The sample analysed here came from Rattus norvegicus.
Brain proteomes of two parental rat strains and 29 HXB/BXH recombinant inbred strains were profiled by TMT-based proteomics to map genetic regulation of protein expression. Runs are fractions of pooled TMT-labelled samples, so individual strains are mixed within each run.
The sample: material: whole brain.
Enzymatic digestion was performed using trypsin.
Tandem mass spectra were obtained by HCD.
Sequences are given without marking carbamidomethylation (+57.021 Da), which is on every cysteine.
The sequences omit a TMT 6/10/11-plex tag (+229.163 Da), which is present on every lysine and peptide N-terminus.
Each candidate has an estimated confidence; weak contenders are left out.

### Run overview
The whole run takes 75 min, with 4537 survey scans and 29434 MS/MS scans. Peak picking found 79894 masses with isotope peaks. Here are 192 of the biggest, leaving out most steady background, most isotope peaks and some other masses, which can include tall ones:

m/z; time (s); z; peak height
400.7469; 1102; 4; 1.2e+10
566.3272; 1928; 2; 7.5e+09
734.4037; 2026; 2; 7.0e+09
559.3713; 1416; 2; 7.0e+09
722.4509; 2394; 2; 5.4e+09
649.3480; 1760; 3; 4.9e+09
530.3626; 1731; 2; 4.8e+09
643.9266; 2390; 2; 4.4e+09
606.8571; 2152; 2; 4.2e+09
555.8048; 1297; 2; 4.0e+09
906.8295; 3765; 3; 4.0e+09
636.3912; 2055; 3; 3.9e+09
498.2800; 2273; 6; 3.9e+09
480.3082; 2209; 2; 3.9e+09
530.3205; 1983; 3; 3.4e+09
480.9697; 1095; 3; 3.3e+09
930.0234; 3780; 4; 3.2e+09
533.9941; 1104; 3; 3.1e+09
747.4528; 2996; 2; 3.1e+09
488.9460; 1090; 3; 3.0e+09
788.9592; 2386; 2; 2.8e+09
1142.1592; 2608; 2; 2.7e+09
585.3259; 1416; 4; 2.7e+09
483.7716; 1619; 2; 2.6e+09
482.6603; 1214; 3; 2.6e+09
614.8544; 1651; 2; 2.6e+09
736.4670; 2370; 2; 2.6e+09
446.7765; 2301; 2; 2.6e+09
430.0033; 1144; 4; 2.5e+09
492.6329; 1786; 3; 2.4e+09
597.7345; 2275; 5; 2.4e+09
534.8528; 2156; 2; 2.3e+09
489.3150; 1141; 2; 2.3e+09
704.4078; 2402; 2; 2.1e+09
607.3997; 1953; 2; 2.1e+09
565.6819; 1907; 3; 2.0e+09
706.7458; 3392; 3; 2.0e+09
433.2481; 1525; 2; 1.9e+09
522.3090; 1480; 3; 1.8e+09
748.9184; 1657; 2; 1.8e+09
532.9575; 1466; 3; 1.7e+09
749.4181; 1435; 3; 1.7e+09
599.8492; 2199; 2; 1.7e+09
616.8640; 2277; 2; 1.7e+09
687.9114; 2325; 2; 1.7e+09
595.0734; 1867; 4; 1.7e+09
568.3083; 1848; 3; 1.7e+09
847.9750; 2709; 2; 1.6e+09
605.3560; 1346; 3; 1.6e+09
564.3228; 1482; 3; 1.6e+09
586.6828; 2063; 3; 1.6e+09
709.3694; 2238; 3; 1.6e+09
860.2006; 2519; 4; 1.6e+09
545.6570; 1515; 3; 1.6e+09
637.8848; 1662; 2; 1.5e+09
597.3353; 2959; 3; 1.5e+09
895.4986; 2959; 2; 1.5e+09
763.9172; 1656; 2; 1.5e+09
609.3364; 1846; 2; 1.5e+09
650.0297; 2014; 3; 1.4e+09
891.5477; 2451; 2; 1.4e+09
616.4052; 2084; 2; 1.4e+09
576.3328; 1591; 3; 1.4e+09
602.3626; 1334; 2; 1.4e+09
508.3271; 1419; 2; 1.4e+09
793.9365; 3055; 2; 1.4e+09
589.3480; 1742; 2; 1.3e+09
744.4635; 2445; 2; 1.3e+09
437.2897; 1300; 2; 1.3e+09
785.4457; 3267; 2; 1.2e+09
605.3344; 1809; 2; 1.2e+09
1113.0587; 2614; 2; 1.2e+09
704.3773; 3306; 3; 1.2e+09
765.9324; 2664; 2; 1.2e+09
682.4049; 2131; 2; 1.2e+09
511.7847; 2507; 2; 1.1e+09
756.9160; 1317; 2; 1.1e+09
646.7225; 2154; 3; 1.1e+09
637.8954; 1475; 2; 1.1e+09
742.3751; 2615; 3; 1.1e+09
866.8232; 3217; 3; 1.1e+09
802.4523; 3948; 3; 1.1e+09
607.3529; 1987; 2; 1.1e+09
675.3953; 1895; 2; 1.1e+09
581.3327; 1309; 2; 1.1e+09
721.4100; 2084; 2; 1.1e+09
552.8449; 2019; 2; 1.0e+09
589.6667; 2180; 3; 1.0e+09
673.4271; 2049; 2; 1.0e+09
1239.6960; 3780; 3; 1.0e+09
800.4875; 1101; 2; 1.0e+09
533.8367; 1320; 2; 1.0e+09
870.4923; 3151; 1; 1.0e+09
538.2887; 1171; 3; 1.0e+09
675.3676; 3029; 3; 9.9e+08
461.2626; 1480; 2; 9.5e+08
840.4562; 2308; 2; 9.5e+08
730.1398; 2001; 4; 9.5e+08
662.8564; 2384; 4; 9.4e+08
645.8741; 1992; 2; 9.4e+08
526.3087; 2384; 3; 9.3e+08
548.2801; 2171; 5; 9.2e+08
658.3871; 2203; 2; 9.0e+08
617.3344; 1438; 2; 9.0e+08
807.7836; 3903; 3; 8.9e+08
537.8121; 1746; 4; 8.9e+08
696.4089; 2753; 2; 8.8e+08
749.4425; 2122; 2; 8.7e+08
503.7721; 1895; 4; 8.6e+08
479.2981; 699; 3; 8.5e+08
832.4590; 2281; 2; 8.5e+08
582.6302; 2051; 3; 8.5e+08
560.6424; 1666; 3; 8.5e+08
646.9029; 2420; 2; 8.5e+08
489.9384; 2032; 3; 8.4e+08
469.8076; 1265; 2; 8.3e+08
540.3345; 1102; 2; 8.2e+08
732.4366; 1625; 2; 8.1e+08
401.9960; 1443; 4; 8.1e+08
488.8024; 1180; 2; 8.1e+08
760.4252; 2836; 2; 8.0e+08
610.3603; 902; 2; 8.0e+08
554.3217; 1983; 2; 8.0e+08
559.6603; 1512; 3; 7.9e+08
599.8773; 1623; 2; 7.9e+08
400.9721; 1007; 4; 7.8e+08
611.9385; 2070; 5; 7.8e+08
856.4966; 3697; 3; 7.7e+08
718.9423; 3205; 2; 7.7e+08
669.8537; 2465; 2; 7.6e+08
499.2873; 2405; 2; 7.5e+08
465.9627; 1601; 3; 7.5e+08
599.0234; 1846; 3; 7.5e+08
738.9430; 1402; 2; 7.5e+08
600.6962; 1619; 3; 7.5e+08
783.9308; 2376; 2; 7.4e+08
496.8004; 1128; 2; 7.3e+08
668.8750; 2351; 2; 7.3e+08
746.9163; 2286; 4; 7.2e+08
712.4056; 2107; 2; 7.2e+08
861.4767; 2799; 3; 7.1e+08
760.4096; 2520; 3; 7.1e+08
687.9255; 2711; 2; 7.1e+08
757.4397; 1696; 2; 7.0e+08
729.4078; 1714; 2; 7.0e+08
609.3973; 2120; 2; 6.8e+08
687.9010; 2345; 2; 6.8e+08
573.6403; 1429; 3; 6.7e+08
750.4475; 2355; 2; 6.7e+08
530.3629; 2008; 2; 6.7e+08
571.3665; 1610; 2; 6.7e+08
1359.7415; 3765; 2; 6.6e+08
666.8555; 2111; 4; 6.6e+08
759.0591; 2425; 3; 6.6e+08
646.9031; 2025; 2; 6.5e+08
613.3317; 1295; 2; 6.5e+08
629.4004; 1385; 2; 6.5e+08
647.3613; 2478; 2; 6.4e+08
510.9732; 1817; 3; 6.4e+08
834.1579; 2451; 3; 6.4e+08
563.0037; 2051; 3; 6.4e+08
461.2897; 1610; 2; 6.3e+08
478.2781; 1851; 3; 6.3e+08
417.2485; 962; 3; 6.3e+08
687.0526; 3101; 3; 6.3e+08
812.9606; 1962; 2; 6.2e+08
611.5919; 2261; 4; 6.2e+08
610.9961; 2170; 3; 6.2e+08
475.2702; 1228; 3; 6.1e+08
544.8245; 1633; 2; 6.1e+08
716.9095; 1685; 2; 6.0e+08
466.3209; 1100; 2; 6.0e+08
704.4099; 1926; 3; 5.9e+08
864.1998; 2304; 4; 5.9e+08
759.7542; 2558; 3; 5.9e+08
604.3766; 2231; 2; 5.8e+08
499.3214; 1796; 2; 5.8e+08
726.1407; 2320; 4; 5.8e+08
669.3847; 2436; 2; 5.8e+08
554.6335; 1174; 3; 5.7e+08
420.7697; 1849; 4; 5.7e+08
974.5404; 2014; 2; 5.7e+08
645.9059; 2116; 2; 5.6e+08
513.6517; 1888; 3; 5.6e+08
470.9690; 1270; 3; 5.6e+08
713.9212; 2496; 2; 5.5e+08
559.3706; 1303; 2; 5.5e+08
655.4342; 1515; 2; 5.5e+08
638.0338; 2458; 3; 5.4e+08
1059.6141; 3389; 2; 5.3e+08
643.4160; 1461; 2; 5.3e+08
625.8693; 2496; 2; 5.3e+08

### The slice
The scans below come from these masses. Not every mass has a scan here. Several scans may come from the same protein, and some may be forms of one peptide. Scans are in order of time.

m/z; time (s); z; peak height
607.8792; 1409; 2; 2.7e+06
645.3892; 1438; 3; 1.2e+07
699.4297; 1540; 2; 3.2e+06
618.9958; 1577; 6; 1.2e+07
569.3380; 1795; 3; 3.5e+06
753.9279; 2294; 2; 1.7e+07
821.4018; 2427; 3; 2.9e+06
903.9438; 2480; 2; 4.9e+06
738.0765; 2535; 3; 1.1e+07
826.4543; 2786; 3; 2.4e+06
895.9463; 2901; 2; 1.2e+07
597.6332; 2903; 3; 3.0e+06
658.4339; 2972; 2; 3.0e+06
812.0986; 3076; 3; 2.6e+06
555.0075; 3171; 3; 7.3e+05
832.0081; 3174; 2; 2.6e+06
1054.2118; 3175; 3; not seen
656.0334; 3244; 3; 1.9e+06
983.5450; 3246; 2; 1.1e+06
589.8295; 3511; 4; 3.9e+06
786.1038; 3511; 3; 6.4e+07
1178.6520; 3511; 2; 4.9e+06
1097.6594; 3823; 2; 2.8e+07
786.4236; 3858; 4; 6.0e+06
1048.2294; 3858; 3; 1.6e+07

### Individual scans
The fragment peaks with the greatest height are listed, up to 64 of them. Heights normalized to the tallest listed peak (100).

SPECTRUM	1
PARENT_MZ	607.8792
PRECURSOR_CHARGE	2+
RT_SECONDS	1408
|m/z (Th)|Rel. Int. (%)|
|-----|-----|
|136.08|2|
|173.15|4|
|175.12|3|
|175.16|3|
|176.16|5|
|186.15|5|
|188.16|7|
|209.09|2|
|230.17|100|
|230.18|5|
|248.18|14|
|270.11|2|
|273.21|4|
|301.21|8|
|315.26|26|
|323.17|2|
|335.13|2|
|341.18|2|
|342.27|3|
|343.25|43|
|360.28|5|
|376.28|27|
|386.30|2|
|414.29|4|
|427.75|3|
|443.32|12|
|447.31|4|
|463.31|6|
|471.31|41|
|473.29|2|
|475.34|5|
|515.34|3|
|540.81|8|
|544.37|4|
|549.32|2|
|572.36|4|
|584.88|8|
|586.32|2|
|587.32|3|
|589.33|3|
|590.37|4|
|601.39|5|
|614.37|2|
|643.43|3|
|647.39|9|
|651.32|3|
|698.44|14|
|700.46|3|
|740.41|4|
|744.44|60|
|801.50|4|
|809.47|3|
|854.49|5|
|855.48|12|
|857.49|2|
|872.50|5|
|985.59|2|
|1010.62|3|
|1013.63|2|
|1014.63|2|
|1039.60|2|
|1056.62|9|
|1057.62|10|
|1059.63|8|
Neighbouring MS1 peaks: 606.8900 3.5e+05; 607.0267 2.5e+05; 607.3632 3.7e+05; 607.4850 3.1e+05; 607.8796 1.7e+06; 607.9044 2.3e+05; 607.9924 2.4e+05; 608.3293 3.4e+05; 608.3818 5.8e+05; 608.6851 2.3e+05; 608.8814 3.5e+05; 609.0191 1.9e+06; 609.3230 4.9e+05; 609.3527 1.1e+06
Proposed peptide: LQPSSPK
ID confidence: long shot, 35%
Protein: Eukaryotic translation initiation factor 2-alpha kinase 3 (Eif2ak3, Q9Z1Z1), if the peptide is right
Annotated peaks:
ion	m/z
cleaved tag	230.17
y_5	744.44
b_1	343.25
b_2	471.31
y_1	376.28
a_1	315.26
a_2	443.32
y_6-NH3	855.48
y_4	647.39
y_6-H2O	854.49
y_6	872.50
y_6-H2O++	427.75

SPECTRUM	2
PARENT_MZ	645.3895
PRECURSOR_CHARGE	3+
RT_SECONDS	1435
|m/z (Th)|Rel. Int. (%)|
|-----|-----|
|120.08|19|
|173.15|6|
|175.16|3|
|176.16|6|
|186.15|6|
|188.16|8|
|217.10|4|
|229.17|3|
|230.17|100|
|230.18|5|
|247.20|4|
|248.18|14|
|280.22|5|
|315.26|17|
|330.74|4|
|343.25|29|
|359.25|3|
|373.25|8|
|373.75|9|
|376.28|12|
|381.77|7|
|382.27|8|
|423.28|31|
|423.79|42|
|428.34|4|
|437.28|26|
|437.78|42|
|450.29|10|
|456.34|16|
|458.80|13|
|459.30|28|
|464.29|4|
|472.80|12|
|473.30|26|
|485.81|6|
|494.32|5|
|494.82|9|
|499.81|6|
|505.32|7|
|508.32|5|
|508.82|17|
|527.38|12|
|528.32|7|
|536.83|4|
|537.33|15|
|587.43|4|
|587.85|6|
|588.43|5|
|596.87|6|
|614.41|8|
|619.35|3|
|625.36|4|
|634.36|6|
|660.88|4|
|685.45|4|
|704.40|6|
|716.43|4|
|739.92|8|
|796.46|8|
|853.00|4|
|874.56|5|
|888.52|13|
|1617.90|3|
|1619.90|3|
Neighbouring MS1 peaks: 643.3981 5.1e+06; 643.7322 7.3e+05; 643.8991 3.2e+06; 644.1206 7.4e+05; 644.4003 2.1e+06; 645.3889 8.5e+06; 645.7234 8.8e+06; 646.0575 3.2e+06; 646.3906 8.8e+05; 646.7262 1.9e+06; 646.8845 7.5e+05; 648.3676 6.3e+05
Proposed peptide: LLASAGSNKEEK
ID confidence: near certain, 99%
Protein: Ribosome quality control complex subunit NEMF (Nemf, A0A8I6A9M7)
Annotated peaks:
ion	m/z
cleaved tag	230.17
b_1	343.25
a_1	315.26
b_2	456.34
y_1	376.28
b_3	527.38
b_4	614.41
y_10++	739.92
y_11++	796.46
y_2	505.32
y_3	634.36
y_9++	704.40
y_7++	625.36
y_8++	660.88
a_2	428.34
b_5	685.45

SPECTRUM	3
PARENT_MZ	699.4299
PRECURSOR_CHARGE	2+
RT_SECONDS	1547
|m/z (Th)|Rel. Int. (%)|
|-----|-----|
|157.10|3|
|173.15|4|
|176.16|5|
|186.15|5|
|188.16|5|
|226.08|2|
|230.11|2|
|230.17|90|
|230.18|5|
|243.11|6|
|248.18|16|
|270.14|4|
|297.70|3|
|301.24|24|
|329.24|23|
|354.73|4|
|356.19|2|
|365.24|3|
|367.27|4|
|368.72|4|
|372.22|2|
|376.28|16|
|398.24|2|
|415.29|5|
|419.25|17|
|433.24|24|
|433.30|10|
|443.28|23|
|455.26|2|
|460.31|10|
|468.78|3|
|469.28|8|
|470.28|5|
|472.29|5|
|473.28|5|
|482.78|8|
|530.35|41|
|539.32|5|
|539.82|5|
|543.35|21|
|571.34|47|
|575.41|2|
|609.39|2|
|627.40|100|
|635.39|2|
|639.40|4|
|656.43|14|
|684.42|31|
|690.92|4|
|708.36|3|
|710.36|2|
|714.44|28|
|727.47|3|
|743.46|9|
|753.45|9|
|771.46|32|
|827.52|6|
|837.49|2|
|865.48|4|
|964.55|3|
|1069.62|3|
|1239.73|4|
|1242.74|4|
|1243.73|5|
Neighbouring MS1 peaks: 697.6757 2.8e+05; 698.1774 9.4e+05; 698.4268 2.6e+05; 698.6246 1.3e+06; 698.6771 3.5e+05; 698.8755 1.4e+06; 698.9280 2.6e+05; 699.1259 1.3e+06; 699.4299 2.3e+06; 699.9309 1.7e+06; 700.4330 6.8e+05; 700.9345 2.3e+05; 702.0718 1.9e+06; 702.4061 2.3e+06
Proposed peptide: VNQLSPPGK
ID confidence: near certain, 99%
Protein: BMP/retinoic acid-inducible neural-specific protein 2 (Brinp2, Q8K1M8)
Annotated peaks:
ion	m/z
y_4	627.40
cleaved tag	230.17
b_3	571.34
y_3	530.35
b_5	771.46
b_4	684.42
y_5	714.44
a_1	301.24
b_2	443.28
b_1	329.24
a_3	543.35
y_1	376.28
a_4	656.43
y_2	433.30
a_5	743.46
b_5-H2O	753.45
NQ internal	243.11
y_6	827.52
a_2	415.29
precursor-NH3++	690.92
y_8	1069.62
NQL internal	356.19
y_4-H2O	609.39

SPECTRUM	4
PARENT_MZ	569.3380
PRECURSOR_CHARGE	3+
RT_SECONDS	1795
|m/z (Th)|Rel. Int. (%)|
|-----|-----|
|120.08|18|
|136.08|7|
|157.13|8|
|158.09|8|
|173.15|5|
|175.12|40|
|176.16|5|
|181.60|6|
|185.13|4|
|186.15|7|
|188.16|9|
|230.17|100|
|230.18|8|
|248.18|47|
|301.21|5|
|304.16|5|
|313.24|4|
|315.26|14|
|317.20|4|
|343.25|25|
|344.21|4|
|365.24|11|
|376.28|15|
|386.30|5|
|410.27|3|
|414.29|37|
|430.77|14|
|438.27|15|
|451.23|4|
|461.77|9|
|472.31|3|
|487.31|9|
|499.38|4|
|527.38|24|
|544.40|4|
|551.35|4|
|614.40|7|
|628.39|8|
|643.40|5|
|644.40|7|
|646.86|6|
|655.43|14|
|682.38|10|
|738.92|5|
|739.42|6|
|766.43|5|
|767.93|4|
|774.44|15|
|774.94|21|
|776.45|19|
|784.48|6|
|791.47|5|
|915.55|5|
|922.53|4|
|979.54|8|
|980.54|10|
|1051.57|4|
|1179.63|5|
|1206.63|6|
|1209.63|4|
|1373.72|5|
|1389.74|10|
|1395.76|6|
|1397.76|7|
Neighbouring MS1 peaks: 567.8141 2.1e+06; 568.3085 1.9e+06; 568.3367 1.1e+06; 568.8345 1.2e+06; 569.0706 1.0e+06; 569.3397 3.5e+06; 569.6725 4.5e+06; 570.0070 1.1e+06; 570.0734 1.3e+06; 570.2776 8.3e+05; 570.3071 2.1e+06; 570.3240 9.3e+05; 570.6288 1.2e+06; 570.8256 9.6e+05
Proposed peptide: LALQENKFER
ID confidence: near certain, 99%
Protein: Myb-binding protein 1A (Mybbp1a, O35821)
Annotated peaks:
ion	m/z
cleaved tag	230.17
y_1	175.12
b_2	414.29
b_1	343.25
b_3	527.38
imm F	120.08
a_1	315.26
b_4	655.43
y_9++	682.38
y_5++	461.77
y_1-NH3	158.09
b_7++	628.39
y_8++	646.86
b_5	784.48
y_7	1179.63
y_4-NH3	791.47
y_2	304.16
a_2	386.30
a_3	499.38
y_5	922.53
y_3	451.23
y_6	1051.57

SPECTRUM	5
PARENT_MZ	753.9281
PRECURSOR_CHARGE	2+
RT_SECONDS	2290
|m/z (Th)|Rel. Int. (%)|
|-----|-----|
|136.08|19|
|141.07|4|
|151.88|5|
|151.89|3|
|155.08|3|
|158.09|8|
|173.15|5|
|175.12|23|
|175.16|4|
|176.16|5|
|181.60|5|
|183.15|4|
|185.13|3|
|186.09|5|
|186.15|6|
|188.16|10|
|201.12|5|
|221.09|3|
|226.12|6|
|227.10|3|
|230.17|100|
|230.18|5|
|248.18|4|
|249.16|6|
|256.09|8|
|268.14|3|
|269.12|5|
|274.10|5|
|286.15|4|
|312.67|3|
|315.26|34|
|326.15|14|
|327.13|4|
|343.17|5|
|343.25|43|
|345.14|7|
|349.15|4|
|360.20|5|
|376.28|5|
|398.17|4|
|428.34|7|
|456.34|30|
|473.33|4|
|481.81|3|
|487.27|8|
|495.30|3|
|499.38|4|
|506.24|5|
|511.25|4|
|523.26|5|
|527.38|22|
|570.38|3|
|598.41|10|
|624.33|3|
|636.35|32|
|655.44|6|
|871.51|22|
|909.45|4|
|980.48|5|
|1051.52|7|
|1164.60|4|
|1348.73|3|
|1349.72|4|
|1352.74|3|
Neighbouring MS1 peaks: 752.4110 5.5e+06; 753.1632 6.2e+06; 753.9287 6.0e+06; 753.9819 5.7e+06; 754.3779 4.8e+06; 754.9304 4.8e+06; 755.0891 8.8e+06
Proposed peptide: LLAAGTDLYGQR
ID confidence: near certain, 99%
Protein: Gfo/Idh/MocA-like oxidoreductase domain containing 1 (Gfod1, A0ABK0L8X2)
Annotated peaks:
ion	m/z
cleaved tag	230.17
b_1	343.25
a_1	315.26
y_5	636.35
b_2	456.34
y_1	175.12
b_7	871.51
b_3	527.38
imm Y	136.08
b_4	598.41
GTD-H2O internal	256.09
y_1-NH3	158.09
a_2	428.34
AGTD internal	345.14
y_10	1051.52
b_5	655.44
y_4-NH3	506.24
y_3-NH3	343.17
GTD internal	274.10
GQ internal	186.09
y_9	980.48
y_3	360.20
y_4	523.26
y_8	909.45
y_11	1164.60
y_2-NH3	286.15
YGQ internal	349.15
a_3	499.38
LA internal	185.13
YG internal	221.09

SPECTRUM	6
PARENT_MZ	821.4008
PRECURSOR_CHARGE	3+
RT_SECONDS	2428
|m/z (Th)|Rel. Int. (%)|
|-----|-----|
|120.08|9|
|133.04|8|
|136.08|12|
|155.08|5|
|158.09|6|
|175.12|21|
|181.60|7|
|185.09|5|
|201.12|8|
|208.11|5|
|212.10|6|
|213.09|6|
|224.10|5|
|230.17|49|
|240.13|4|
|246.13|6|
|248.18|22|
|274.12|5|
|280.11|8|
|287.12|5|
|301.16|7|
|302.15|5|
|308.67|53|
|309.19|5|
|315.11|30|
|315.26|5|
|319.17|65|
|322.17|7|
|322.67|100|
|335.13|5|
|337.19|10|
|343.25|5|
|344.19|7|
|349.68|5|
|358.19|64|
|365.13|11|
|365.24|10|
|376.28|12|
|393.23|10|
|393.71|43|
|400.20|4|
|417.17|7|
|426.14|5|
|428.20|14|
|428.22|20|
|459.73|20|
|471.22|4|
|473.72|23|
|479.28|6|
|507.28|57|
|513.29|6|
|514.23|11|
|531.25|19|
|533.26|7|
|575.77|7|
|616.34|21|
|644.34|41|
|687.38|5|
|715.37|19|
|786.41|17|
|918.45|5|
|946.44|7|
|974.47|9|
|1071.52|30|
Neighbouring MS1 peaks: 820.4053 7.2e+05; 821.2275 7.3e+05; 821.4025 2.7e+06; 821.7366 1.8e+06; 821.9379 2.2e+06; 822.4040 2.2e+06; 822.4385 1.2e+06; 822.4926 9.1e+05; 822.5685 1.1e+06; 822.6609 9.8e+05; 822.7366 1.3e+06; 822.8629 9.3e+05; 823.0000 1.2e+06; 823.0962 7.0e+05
Proposed peptide: YNHAACFGLQPGCLLPDGSR
ID confidence: near certain, 99%
Protein: Neurolysin, mitochondrial (Nln, P42676)
Annotated peaks:
ion	m/z
b_3++	322.67
y_3	319.17
b_4++	358.19
b_2	507.28
cleaved tag	230.17
b_5++	393.71
b_3	644.34
y_10	1071.52
PGC internal	315.11
b_6++	473.72
y_1	175.12
a_3	616.34
b_4	715.37
y_5	531.25
b_5	786.41
PGCL internal	428.20
imm Y	136.08
y_5-NH3	514.23
CFG internal	365.13
a_1	365.24
b_1	393.23
imm F	120.08
y_9	974.47
imm C(cam)	133.04
b_8++	575.77
b_6	946.44
y_4-NH3	417.17
y_3-H2O	301.16
y_1-NH3	158.09
PD internal	213.09
CL-CO internal	246.13
a_2	479.28
y_3-NH3	302.15
a_4	687.38
b_4-NH3++	349.68
PG internal	155.08
PD-CO internal	185.09
CL internal	274.12
a_6	918.45

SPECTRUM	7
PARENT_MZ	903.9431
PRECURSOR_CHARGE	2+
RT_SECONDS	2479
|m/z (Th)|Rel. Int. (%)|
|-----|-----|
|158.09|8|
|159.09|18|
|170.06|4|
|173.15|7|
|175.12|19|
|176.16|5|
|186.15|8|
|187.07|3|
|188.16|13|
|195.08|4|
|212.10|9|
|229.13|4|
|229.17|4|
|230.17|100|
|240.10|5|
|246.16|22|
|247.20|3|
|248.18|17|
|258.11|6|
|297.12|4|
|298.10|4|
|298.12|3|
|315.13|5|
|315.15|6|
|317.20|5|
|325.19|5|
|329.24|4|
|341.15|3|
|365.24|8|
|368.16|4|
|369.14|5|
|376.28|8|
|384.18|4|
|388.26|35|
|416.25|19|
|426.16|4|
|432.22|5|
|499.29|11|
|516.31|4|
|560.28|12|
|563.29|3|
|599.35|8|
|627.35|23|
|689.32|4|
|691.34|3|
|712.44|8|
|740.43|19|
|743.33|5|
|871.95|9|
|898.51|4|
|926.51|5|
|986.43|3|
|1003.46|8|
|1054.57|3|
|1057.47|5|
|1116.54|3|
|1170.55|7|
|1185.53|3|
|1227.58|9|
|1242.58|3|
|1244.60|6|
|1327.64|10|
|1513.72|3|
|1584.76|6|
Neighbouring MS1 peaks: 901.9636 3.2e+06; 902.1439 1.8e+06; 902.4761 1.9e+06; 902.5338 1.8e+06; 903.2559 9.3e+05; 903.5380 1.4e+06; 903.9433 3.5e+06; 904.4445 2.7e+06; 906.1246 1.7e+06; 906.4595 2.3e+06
Proposed peptide: WM(+15.99)QLWQEQGEAR
ID confidence: near certain, 99%
Protein: NT-3 growth factor receptor (Ntrk3, Q03351)
Annotated peaks:
ion	m/z
cleaved tag	230.17
a_1	388.26
b_3-CH4SO	627.35
y_2	246.16
y_1	175.12
b_4-CH4SO	740.43
b_1	416.25
imm W	159.09
y_5	560.28
b_2-CH4SO	499.29
y_11-CH4SO	1327.64
precursor-CH4SO++	871.95
y_10-NH3	1227.58
y_1-NH3	158.09
y_8	1003.46
GEA internal	258.11
y_10	1244.60
GEA-H2O internal	240.10
y_4	432.22
b_5-CH4SO	926.51
EQG internal	315.13
y_2-NH3	229.13
y_6	689.32
EQG-H2O internal	297.12
b_6-CH4SO	1054.57
b_2	563.29
y_9	1116.54
b_3	691.34
y_8-NH3	986.43

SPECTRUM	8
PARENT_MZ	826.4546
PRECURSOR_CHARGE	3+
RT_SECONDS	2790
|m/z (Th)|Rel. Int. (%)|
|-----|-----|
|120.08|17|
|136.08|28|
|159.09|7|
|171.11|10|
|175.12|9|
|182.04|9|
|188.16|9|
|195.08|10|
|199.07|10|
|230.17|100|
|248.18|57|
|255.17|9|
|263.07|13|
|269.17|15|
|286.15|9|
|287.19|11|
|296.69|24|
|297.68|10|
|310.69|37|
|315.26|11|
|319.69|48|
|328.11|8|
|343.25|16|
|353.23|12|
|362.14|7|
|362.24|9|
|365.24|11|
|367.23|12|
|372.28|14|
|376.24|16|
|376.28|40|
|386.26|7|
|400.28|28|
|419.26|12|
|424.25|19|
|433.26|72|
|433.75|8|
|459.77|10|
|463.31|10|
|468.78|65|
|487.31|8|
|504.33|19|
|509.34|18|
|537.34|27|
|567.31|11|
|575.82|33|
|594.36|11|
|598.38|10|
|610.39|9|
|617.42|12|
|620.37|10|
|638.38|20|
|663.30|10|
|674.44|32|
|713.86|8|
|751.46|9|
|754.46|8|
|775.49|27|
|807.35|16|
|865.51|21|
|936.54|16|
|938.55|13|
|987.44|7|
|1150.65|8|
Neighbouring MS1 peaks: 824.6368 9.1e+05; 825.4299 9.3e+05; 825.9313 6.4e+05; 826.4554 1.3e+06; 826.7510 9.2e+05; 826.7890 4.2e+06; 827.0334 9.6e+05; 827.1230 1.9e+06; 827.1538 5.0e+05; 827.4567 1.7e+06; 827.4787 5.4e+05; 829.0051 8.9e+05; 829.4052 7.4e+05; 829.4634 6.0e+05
Proposed peptide: GLHTLNAVDM(+15.99)ELYTGLQK
ID confidence: near certain, 99%
Protein: NT-3 growth factor receptor (Ntrk3, Q03351)
Annotated peaks:
ion	m/z
cleaved tag	230.17
b_6++	433.26
b_7++	468.78
b_4++	319.69
y_1	376.28
b_4-H2O++	310.69
b_9++	575.82
y_4	674.44
imm Y	136.08
b_2	400.28
b_3	537.34
y_5	775.49
b_6	865.51
b_4	638.38
y_2	504.33
b_6-H2O++	424.25
a_3	509.34
b_7	936.54
b_5++	376.24
b_3++	269.17
a_2	372.28
DM(+15.99) internal	263.07
y_6	938.55
b_5-H2O++	367.23
y_3	617.42
b_1	287.19
b_9-NH3++	567.31
b_4-H2O	620.37
AV internal	171.11
b_7-H2O++	459.77
a_4	610.39
b_5	751.46
b_11++	713.86
b_9	1150.65
y_2-NH3	487.31
VDM(+15.99) internal	362.14

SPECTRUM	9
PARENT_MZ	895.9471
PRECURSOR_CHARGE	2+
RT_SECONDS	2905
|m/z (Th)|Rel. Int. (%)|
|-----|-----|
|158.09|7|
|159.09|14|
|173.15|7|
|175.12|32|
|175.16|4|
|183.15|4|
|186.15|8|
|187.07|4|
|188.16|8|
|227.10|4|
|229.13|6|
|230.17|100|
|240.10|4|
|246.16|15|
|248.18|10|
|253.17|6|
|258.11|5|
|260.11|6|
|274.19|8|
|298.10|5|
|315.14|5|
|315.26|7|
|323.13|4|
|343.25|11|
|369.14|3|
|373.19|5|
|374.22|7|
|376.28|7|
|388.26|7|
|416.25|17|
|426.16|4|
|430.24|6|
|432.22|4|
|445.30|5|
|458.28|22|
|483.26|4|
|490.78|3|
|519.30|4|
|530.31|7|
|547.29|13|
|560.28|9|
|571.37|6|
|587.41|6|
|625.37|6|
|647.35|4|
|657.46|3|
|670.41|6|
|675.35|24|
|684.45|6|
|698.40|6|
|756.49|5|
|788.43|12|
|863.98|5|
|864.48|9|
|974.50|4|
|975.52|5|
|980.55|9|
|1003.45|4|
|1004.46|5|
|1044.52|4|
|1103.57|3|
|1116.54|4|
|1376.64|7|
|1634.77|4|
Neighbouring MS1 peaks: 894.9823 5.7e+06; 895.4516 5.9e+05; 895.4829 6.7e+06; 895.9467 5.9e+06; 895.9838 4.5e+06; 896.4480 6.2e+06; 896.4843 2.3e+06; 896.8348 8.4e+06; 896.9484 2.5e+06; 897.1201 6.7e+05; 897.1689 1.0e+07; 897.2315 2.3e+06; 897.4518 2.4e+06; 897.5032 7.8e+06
Against scan 7, the neutral mass is about 15.99 Da lighter. Recurring here: scan 7's b_1, y_1, y_2, y_4, y_5, y_8 and y_9. Shifted by that mass: that scan's b_2 to 547.29, b_3 to 675.35.
Proposed peptide: WMQLWQEQGEAR
ID confidence: near certain, 99%
Protein: NT-3 growth factor receptor (Ntrk3, Q03351)
Annotated peaks:
ion	m/z
cleaved tag	230.17
y_1	175.12
b_3	675.35
b_1	416.25
y_2	246.16
imm W	159.09
b_2	547.29
b_4	788.43
y_5	560.28
y_1-NH3	158.09
a_1	388.26
y_2-NH3	229.13
GEA internal	258.11
MQL internal	373.19
y_4	432.22
GEA-H2O internal	240.10
a_3	647.35
y_9	1116.54
y_8	1003.45
a_2	519.30

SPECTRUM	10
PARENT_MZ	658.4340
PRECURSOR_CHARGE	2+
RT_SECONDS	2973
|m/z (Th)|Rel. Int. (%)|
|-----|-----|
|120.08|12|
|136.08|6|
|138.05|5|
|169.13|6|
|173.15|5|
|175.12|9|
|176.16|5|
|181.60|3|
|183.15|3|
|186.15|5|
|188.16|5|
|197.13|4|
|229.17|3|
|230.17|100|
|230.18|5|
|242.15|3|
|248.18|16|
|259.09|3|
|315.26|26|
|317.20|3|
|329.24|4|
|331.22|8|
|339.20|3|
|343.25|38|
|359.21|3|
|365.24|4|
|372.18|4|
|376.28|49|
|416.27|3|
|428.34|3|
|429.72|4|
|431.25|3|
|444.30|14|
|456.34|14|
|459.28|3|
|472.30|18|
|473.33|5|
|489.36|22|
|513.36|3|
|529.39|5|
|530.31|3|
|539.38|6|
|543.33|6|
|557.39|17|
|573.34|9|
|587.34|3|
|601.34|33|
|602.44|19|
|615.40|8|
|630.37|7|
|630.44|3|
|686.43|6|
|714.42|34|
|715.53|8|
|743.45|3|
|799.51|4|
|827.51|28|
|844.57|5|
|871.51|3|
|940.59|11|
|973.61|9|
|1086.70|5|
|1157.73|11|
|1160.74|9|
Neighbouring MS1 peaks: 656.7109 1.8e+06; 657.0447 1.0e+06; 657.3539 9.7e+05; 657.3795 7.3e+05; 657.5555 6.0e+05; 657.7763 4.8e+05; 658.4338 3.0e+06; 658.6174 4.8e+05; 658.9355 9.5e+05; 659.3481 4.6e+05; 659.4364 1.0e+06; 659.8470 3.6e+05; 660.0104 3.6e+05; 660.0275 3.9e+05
Proposed peptide: LEELLIK
ID confidence: toss-up, 50%
Runners-up: IEEILLK (long shot, 10%); LEEILIK (long shot, 10%); LEELLLK (long shot, 10%)
Protein: SPT6 homolog, histone chaperone and transcription elongation factor (Supt6h, F1LR36)
Annotated peaks, taking the likeliest candidate:
ion	m/z
cleaved tag	230.17
y_1	376.28
b_1	343.25
b_4	714.42
b_3	601.34
b_5	827.51
a_1	315.26
y_2	489.36
y_3	602.44
b_2	472.30
a_2	444.30
b_6	940.59
y_6	973.61
a_3	573.34
y_4	715.53
a_4	686.43
y_5	844.57
EEL internal	372.18
a_5	799.51
EE internal	259.09

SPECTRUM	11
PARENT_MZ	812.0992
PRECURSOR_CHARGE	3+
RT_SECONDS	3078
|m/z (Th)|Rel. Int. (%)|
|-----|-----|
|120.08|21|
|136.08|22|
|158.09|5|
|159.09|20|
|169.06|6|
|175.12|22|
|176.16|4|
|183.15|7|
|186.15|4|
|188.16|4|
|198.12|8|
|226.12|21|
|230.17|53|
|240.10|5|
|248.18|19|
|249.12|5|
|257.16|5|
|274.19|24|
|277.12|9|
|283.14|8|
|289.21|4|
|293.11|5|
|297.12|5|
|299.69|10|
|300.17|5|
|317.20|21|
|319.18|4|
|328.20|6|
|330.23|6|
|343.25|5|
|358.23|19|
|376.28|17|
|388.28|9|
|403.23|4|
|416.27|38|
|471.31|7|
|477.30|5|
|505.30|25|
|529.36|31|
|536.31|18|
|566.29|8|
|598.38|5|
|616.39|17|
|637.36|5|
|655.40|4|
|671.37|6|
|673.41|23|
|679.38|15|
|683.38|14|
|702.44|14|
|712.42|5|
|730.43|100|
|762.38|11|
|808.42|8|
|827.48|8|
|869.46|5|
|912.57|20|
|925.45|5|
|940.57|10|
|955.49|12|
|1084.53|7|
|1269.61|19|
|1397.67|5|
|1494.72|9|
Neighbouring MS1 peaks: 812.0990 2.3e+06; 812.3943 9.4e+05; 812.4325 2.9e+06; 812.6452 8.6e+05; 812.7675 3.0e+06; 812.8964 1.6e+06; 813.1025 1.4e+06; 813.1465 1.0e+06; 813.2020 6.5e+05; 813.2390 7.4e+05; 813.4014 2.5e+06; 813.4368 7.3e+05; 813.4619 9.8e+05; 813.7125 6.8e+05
Proposed peptide: SVLSGGPLPQGQEFELYEVR
ID confidence: near certain, 99%
Protein: Carbonic anhydrase-related protein (Ca8, Q5PPN4)
Annotated peaks:
ion	m/z
b_6	730.43
cleaved tag	230.17
b_2	416.27
b_3	529.36
y_2	274.19
b_5	673.41
imm Y	136.08
y_1	175.12
b_1	317.20
PQ internal	226.12
imm F	120.08
a_8	912.57
y_10	1269.61
b_4	616.39
y_5	679.38
a_6	702.44
y_7	955.49
b_8	940.57
y_12	1494.72
a_2	388.28
EF internal	277.12
y_4	566.29
PQ-CO internal	198.12
PQG internal	283.14
b_7	827.48
y_6	808.42
y_8	1084.53
EF-CO internal	249.12
b_4-H2O	598.38
y_1-NH3	158.09
YE internal	293.11
b_6-H2O	712.42
y_2-NH3	257.16
y_11	1397.67
b_5-H2O	655.40
a_1	289.21
y_3	403.23

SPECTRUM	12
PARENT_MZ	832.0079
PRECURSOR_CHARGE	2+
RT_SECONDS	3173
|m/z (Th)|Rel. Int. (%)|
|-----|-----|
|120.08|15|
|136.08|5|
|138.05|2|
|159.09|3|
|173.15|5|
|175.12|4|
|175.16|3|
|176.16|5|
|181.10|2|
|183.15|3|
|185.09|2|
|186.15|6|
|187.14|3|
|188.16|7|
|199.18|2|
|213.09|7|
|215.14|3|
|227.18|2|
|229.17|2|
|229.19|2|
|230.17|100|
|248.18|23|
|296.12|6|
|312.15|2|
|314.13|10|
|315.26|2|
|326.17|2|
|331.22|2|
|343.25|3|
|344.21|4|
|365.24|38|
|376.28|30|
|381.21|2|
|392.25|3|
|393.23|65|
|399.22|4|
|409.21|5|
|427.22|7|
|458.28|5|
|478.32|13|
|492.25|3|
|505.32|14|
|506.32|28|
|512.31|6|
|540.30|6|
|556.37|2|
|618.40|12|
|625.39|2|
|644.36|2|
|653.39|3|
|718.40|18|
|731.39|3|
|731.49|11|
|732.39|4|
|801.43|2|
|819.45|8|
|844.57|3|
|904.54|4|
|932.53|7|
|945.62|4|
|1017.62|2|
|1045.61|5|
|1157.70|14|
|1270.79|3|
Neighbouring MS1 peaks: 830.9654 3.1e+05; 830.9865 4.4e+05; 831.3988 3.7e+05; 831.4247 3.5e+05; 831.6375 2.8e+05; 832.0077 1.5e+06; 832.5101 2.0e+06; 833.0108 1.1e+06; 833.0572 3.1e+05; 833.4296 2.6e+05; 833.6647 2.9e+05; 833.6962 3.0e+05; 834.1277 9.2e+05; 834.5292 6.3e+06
Proposed peptide: YLPDTLLLEK
ID confidence: near certain, 99%
Protein: Catechol O-methyltransferase (Comt, P22734)
Annotated peaks:
ion	m/z
cleaved tag	230.17
b_1	393.23
a_1	365.24
y_1	376.28
b_2	506.32
b_4	718.40
y_8	1157.70
y_2	505.32
a_2	478.32
y_3	618.40
y_4	731.49
PDT internal	314.13
b_5	819.45
b_6	932.53
LPDT internal	427.22
PD internal	213.09
PDTLL internal	540.30
PDT-H2O internal	296.12
b_7	1045.61
imm Y	136.08
y_6	945.62
a_6	904.54
PDTLLL internal	653.39
TL-CO internal	187.14
y_5	844.57
TL internal	215.14
y_9	1270.79
PD-CO internal	185.09
LL internal	227.18
LPD internal	326.17
a_7	1017.62
LL-CO internal	199.18
b_5-H2O	801.43

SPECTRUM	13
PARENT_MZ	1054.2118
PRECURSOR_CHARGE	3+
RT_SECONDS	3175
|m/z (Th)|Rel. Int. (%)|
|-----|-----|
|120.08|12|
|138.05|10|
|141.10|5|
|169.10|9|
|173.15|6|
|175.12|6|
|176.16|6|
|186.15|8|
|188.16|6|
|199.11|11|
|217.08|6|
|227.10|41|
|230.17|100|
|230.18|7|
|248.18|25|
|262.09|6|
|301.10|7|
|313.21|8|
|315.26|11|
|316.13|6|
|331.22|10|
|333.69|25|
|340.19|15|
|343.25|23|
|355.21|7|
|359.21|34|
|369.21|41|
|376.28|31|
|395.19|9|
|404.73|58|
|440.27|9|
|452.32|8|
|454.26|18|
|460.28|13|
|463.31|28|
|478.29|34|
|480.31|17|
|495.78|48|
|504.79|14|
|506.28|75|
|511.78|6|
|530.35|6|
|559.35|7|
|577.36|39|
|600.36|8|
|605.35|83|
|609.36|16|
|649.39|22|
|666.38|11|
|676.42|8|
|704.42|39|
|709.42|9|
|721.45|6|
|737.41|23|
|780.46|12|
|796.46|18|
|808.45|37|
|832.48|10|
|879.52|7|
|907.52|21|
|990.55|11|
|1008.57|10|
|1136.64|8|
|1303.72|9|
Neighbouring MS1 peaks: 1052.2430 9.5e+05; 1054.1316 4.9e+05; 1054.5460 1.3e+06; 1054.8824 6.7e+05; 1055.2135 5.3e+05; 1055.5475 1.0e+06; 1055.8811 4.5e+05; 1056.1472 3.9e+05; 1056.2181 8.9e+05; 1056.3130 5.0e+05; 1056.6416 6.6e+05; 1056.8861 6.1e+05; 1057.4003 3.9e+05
Proposed peptide: LHEGAAVTMTCASEGLPAPEIFWSK
ID confidence: near certain, 99%
Protein: Vascular cell adhesion protein 1 (Vcam1, P29534)
Annotated peaks:
ion	m/z
cleaved tag	230.17
b_6++	404.73
b_8-H2O++	495.78
b_5++	369.21
PE internal	227.10
b_6	808.45
y_1	376.28
y_2	463.31
b_4++	333.69
b_1	343.25
b_5	737.41
y_3	649.39
b_7	907.52
y_4	796.46
b_7++	454.26
b_2	480.31
b_3	609.36
PEI internal	340.19
b_8++	504.79
imm F	120.08
a_6	780.46
a_1	315.26
b_4	666.38
PE-CO internal	199.11
b_8-H2O	990.55
b_8	1008.57
PA internal	169.10
y_9	1303.72
a_5	709.42
PAPE internal	395.19
a_2	452.32
a_7	879.52
SE internal	217.08
TC internal	262.09
PA-CO internal	141.10

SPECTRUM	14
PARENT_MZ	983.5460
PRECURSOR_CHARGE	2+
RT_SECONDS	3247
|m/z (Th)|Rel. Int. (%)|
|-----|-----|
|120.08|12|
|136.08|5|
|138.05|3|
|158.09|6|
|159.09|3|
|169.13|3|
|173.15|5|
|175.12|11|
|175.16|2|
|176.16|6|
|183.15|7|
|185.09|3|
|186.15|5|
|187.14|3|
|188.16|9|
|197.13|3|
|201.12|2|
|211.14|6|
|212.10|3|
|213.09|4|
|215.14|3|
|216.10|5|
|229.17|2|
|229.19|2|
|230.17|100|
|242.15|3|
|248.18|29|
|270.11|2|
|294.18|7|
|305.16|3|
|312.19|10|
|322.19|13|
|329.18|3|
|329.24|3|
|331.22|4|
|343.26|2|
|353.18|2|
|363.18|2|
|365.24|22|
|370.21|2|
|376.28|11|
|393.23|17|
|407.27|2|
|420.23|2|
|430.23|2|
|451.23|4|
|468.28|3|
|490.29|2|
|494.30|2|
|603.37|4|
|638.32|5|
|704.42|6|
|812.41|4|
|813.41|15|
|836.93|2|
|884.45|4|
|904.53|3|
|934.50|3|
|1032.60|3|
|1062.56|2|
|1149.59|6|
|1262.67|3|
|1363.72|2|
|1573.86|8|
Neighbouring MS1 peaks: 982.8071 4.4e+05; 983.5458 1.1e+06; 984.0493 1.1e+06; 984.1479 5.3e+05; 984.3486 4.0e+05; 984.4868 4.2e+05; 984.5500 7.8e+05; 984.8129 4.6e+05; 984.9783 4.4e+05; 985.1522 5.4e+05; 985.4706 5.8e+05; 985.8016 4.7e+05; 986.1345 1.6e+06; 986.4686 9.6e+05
Proposed peptide: YPLTISQLQIEEFR
ID confidence: near certain, 99%
Protein: Carbonic anhydrase-related protein (Ca8, Q5PPN4)
Annotated peaks:
ion	m/z
cleaved tag	230.17
a_1	365.24
b_1	393.23
y_2	322.19
imm F	120.08
y_1	175.12
PLT internal	312.19
y_13	1573.86
PLT-H2O internal	294.18
b_4	704.42
y_1-NH3	158.09
y_9	1149.59
imm Y	136.08
y_3	451.23
b_3	603.37
b_7	1032.60
y_2-NH3	305.16
y_7	934.50
ISQ internal	329.18
b_6	904.53
y_10	1262.67
y_8	1062.56
y_11	1363.72
b_2	490.29
QLQ internal	370.21
TISQ internal	430.23

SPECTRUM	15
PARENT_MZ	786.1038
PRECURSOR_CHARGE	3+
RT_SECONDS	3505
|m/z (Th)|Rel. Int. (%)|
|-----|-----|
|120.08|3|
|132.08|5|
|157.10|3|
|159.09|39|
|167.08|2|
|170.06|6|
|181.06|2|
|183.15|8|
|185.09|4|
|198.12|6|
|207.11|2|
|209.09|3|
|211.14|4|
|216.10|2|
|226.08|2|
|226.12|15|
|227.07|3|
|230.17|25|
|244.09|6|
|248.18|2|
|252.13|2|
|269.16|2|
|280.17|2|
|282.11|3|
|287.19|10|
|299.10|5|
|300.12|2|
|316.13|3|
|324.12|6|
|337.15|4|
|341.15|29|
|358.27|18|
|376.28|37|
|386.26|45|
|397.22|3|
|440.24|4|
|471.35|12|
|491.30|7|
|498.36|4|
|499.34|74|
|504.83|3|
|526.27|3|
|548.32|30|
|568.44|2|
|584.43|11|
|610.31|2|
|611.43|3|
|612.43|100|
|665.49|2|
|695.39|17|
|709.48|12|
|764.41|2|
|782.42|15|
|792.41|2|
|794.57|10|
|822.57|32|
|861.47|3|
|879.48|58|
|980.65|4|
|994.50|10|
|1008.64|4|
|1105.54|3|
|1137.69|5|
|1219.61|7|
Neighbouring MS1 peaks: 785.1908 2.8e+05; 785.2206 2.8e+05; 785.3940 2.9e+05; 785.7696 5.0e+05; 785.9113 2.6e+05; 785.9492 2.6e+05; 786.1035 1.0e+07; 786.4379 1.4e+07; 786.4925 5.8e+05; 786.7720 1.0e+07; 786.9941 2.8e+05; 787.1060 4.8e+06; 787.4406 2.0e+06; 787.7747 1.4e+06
Proposed peptide: GVILPIWEPQDPSFGDK
ID confidence: near certain, 99%
Protein: Sodium/calcium exchanger 1 (Slc8a1, Q01728)
Annotated peaks:
ion	m/z
b_4	612.43
b_3	499.34
y_6	879.48
b_2	386.26
imm W	159.09
y_1	376.28
b_6	822.57
y_3	548.32
PQD internal	341.15
cleaved tag	230.17
a_2	358.27
y_4	695.39
y_5	782.42
PQ internal	226.12
a_3	471.35
b_5	709.48
a_4	584.43
a_6	794.57
b_1	287.19
y_7	994.50
LP-CO internal	183.15
y_9	1219.61
y_2	491.30
QD internal	244.09
PQ-CO internal	198.12
b_8	1137.69
b_7	1008.64
PS internal	185.09
a_7	980.65
y_6++	440.24
LP internal	211.14
imm F	120.08
y_6-H2O	861.47
PIWE internal	526.27
PS-CO internal	157.10
PIW internal	397.22
WE internal	316.13
y_8-NH3	1105.54
DPS-H2O internal	282.11
PS-H2O internal	167.08
y_5-H2O	764.41
DPS internal	300.12
y_9++	610.31

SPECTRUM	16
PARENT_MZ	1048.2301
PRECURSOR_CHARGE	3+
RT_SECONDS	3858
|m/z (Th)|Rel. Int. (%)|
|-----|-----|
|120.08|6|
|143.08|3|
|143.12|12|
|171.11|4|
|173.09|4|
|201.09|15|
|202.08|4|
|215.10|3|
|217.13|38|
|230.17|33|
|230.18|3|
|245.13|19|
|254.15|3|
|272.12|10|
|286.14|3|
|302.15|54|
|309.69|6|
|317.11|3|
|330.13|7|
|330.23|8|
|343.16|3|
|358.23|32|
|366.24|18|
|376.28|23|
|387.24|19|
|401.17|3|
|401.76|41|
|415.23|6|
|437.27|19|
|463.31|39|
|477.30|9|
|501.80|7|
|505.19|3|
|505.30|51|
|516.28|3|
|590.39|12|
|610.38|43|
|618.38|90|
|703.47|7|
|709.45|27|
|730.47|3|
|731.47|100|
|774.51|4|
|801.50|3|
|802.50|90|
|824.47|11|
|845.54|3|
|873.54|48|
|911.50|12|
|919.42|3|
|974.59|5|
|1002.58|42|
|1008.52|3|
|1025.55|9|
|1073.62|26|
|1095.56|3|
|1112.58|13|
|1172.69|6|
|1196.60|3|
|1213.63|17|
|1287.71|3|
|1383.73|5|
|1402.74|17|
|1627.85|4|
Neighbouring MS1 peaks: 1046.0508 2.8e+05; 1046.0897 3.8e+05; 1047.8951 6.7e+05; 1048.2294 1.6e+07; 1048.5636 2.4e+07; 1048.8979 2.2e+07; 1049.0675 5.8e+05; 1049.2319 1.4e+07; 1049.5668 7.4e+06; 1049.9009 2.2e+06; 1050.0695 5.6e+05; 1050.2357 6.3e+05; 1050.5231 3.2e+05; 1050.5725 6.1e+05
Proposed peptide: QFLLAAEAVDDIPFGITSNSDVFSK
ID confidence: near certain, 99%
Protein: Protein disulfide-isomerase (P4hb, P04785)
Annotated peaks:
ion	m/z
b_4	731.47
b_3	618.38
b_5	802.50
PFG internal	302.15
b_2	505.30
b_6	873.54
y_3	610.38
b_7	1002.58
y_2	463.31
PF-CO internal	217.13
cleaved tag	230.17
b_1	358.23
y_4	709.45
b_8	1073.62
y_1	376.28
PF internal	245.13
y_9	1213.63
b_11	1402.74
AE internal	201.09
y_8	1112.58
y_6	911.50
AV-CO internal	143.12
a_3	590.39
y_5	824.47
AAE internal	272.12
y_7	1025.55
a_2	477.30
a_1	330.23
VDD internal	330.13
a_4	703.47
IPFG internal	415.23
imm F	120.08
b_9	1172.69
a_7	974.59
y_11	1383.73
SN internal	202.08
AV internal	171.11
y_13	1627.85
AE-CO internal	173.09
a_5	774.51
AVD internal	286.14
AA internal	143.08
b_10	1287.71
VD internal	215.10
PFGIT internal	516.28
a_6	845.54
y_9-NH3	1196.60
y_8-NH3	1095.56
AVDD internal	401.17
y_7-NH3	1008.52
NSD internal	317.11
AAEA internal	343.16

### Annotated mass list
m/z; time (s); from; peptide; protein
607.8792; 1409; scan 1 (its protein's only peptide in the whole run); LQPSSPK (only a guess); Eif2ak3, if the peptide is right (rests on one peptide)
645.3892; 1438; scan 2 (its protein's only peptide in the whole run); LLASAGSNKEEK; Nemf (rests on one peptide)
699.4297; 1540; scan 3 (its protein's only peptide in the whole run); VNQLSPPGK; Brinp2 (rests on one peptide)
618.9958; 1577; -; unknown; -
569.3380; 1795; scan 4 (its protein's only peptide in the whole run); LALQENKFER; Mybbp1a (rests on one peptide)
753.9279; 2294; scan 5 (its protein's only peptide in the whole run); LLAAGTDLYGQR; Gfod1 (rests on one peptide)
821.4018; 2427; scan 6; YNHAACFGLQPGCLLPDGSR; Nln
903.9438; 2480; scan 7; WM(+15.99)QLWQEQGEAR; Ntrk3
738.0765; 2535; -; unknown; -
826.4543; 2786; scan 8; GLHTLNAVDM(+15.99)ELYTGLQK; Ntrk3
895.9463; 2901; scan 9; WMQLWQEQGEAR; Ntrk3
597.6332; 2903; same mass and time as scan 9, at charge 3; WMQLWQEQGEAR; Ntrk3
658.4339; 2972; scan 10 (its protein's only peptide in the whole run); LEELLIK (I or L uncertain); Supt6h (rests on one peptide)
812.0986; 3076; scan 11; SVLSGGPLPQGQEFELYEVR; Ca8
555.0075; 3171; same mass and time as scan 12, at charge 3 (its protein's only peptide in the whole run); YLPDTLLLEK; Comt (rests on one peptide)
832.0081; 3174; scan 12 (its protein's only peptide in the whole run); YLPDTLLLEK; Comt (rests on one peptide)
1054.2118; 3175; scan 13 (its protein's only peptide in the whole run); LHEGAAVTMTCASEGLPAPEIFWSK; Vcam1 (rests on one peptide)
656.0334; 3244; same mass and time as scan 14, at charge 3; YPLTISQLQIEEFR; Ca8
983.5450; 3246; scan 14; YPLTISQLQIEEFR; Ca8
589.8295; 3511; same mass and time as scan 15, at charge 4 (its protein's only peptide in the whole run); GVILPIWEPQDPSFGDK; Slc8a1 (rests on one peptide)
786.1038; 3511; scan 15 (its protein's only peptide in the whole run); GVILPIWEPQDPSFGDK; Slc8a1 (rests on one peptide)
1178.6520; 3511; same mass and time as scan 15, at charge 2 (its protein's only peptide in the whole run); GVILPIWEPQDPSFGDK; Slc8a1 (rests on one peptide)
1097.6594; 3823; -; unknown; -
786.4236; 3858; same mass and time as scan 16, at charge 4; QFLLAAEAVDDIPFGITSNSDVFSK; P4hb
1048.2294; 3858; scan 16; QFLLAAEAVDDIPFGITSNSDVFSK; P4hb

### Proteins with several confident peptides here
- Scans 7, 8 and 9: 2 peptides of NT-3 growth factor receptor (Ntrk3, Q03351). These scans cover residues 90-107 and 170-181 of its 864 residues.
- Scans 11 and 14: 2 peptides of Carbonic anhydrase-related protein (Ca8, Q5PPN4). These scans cover residues 97-116 and 238-251 of its 290 residues.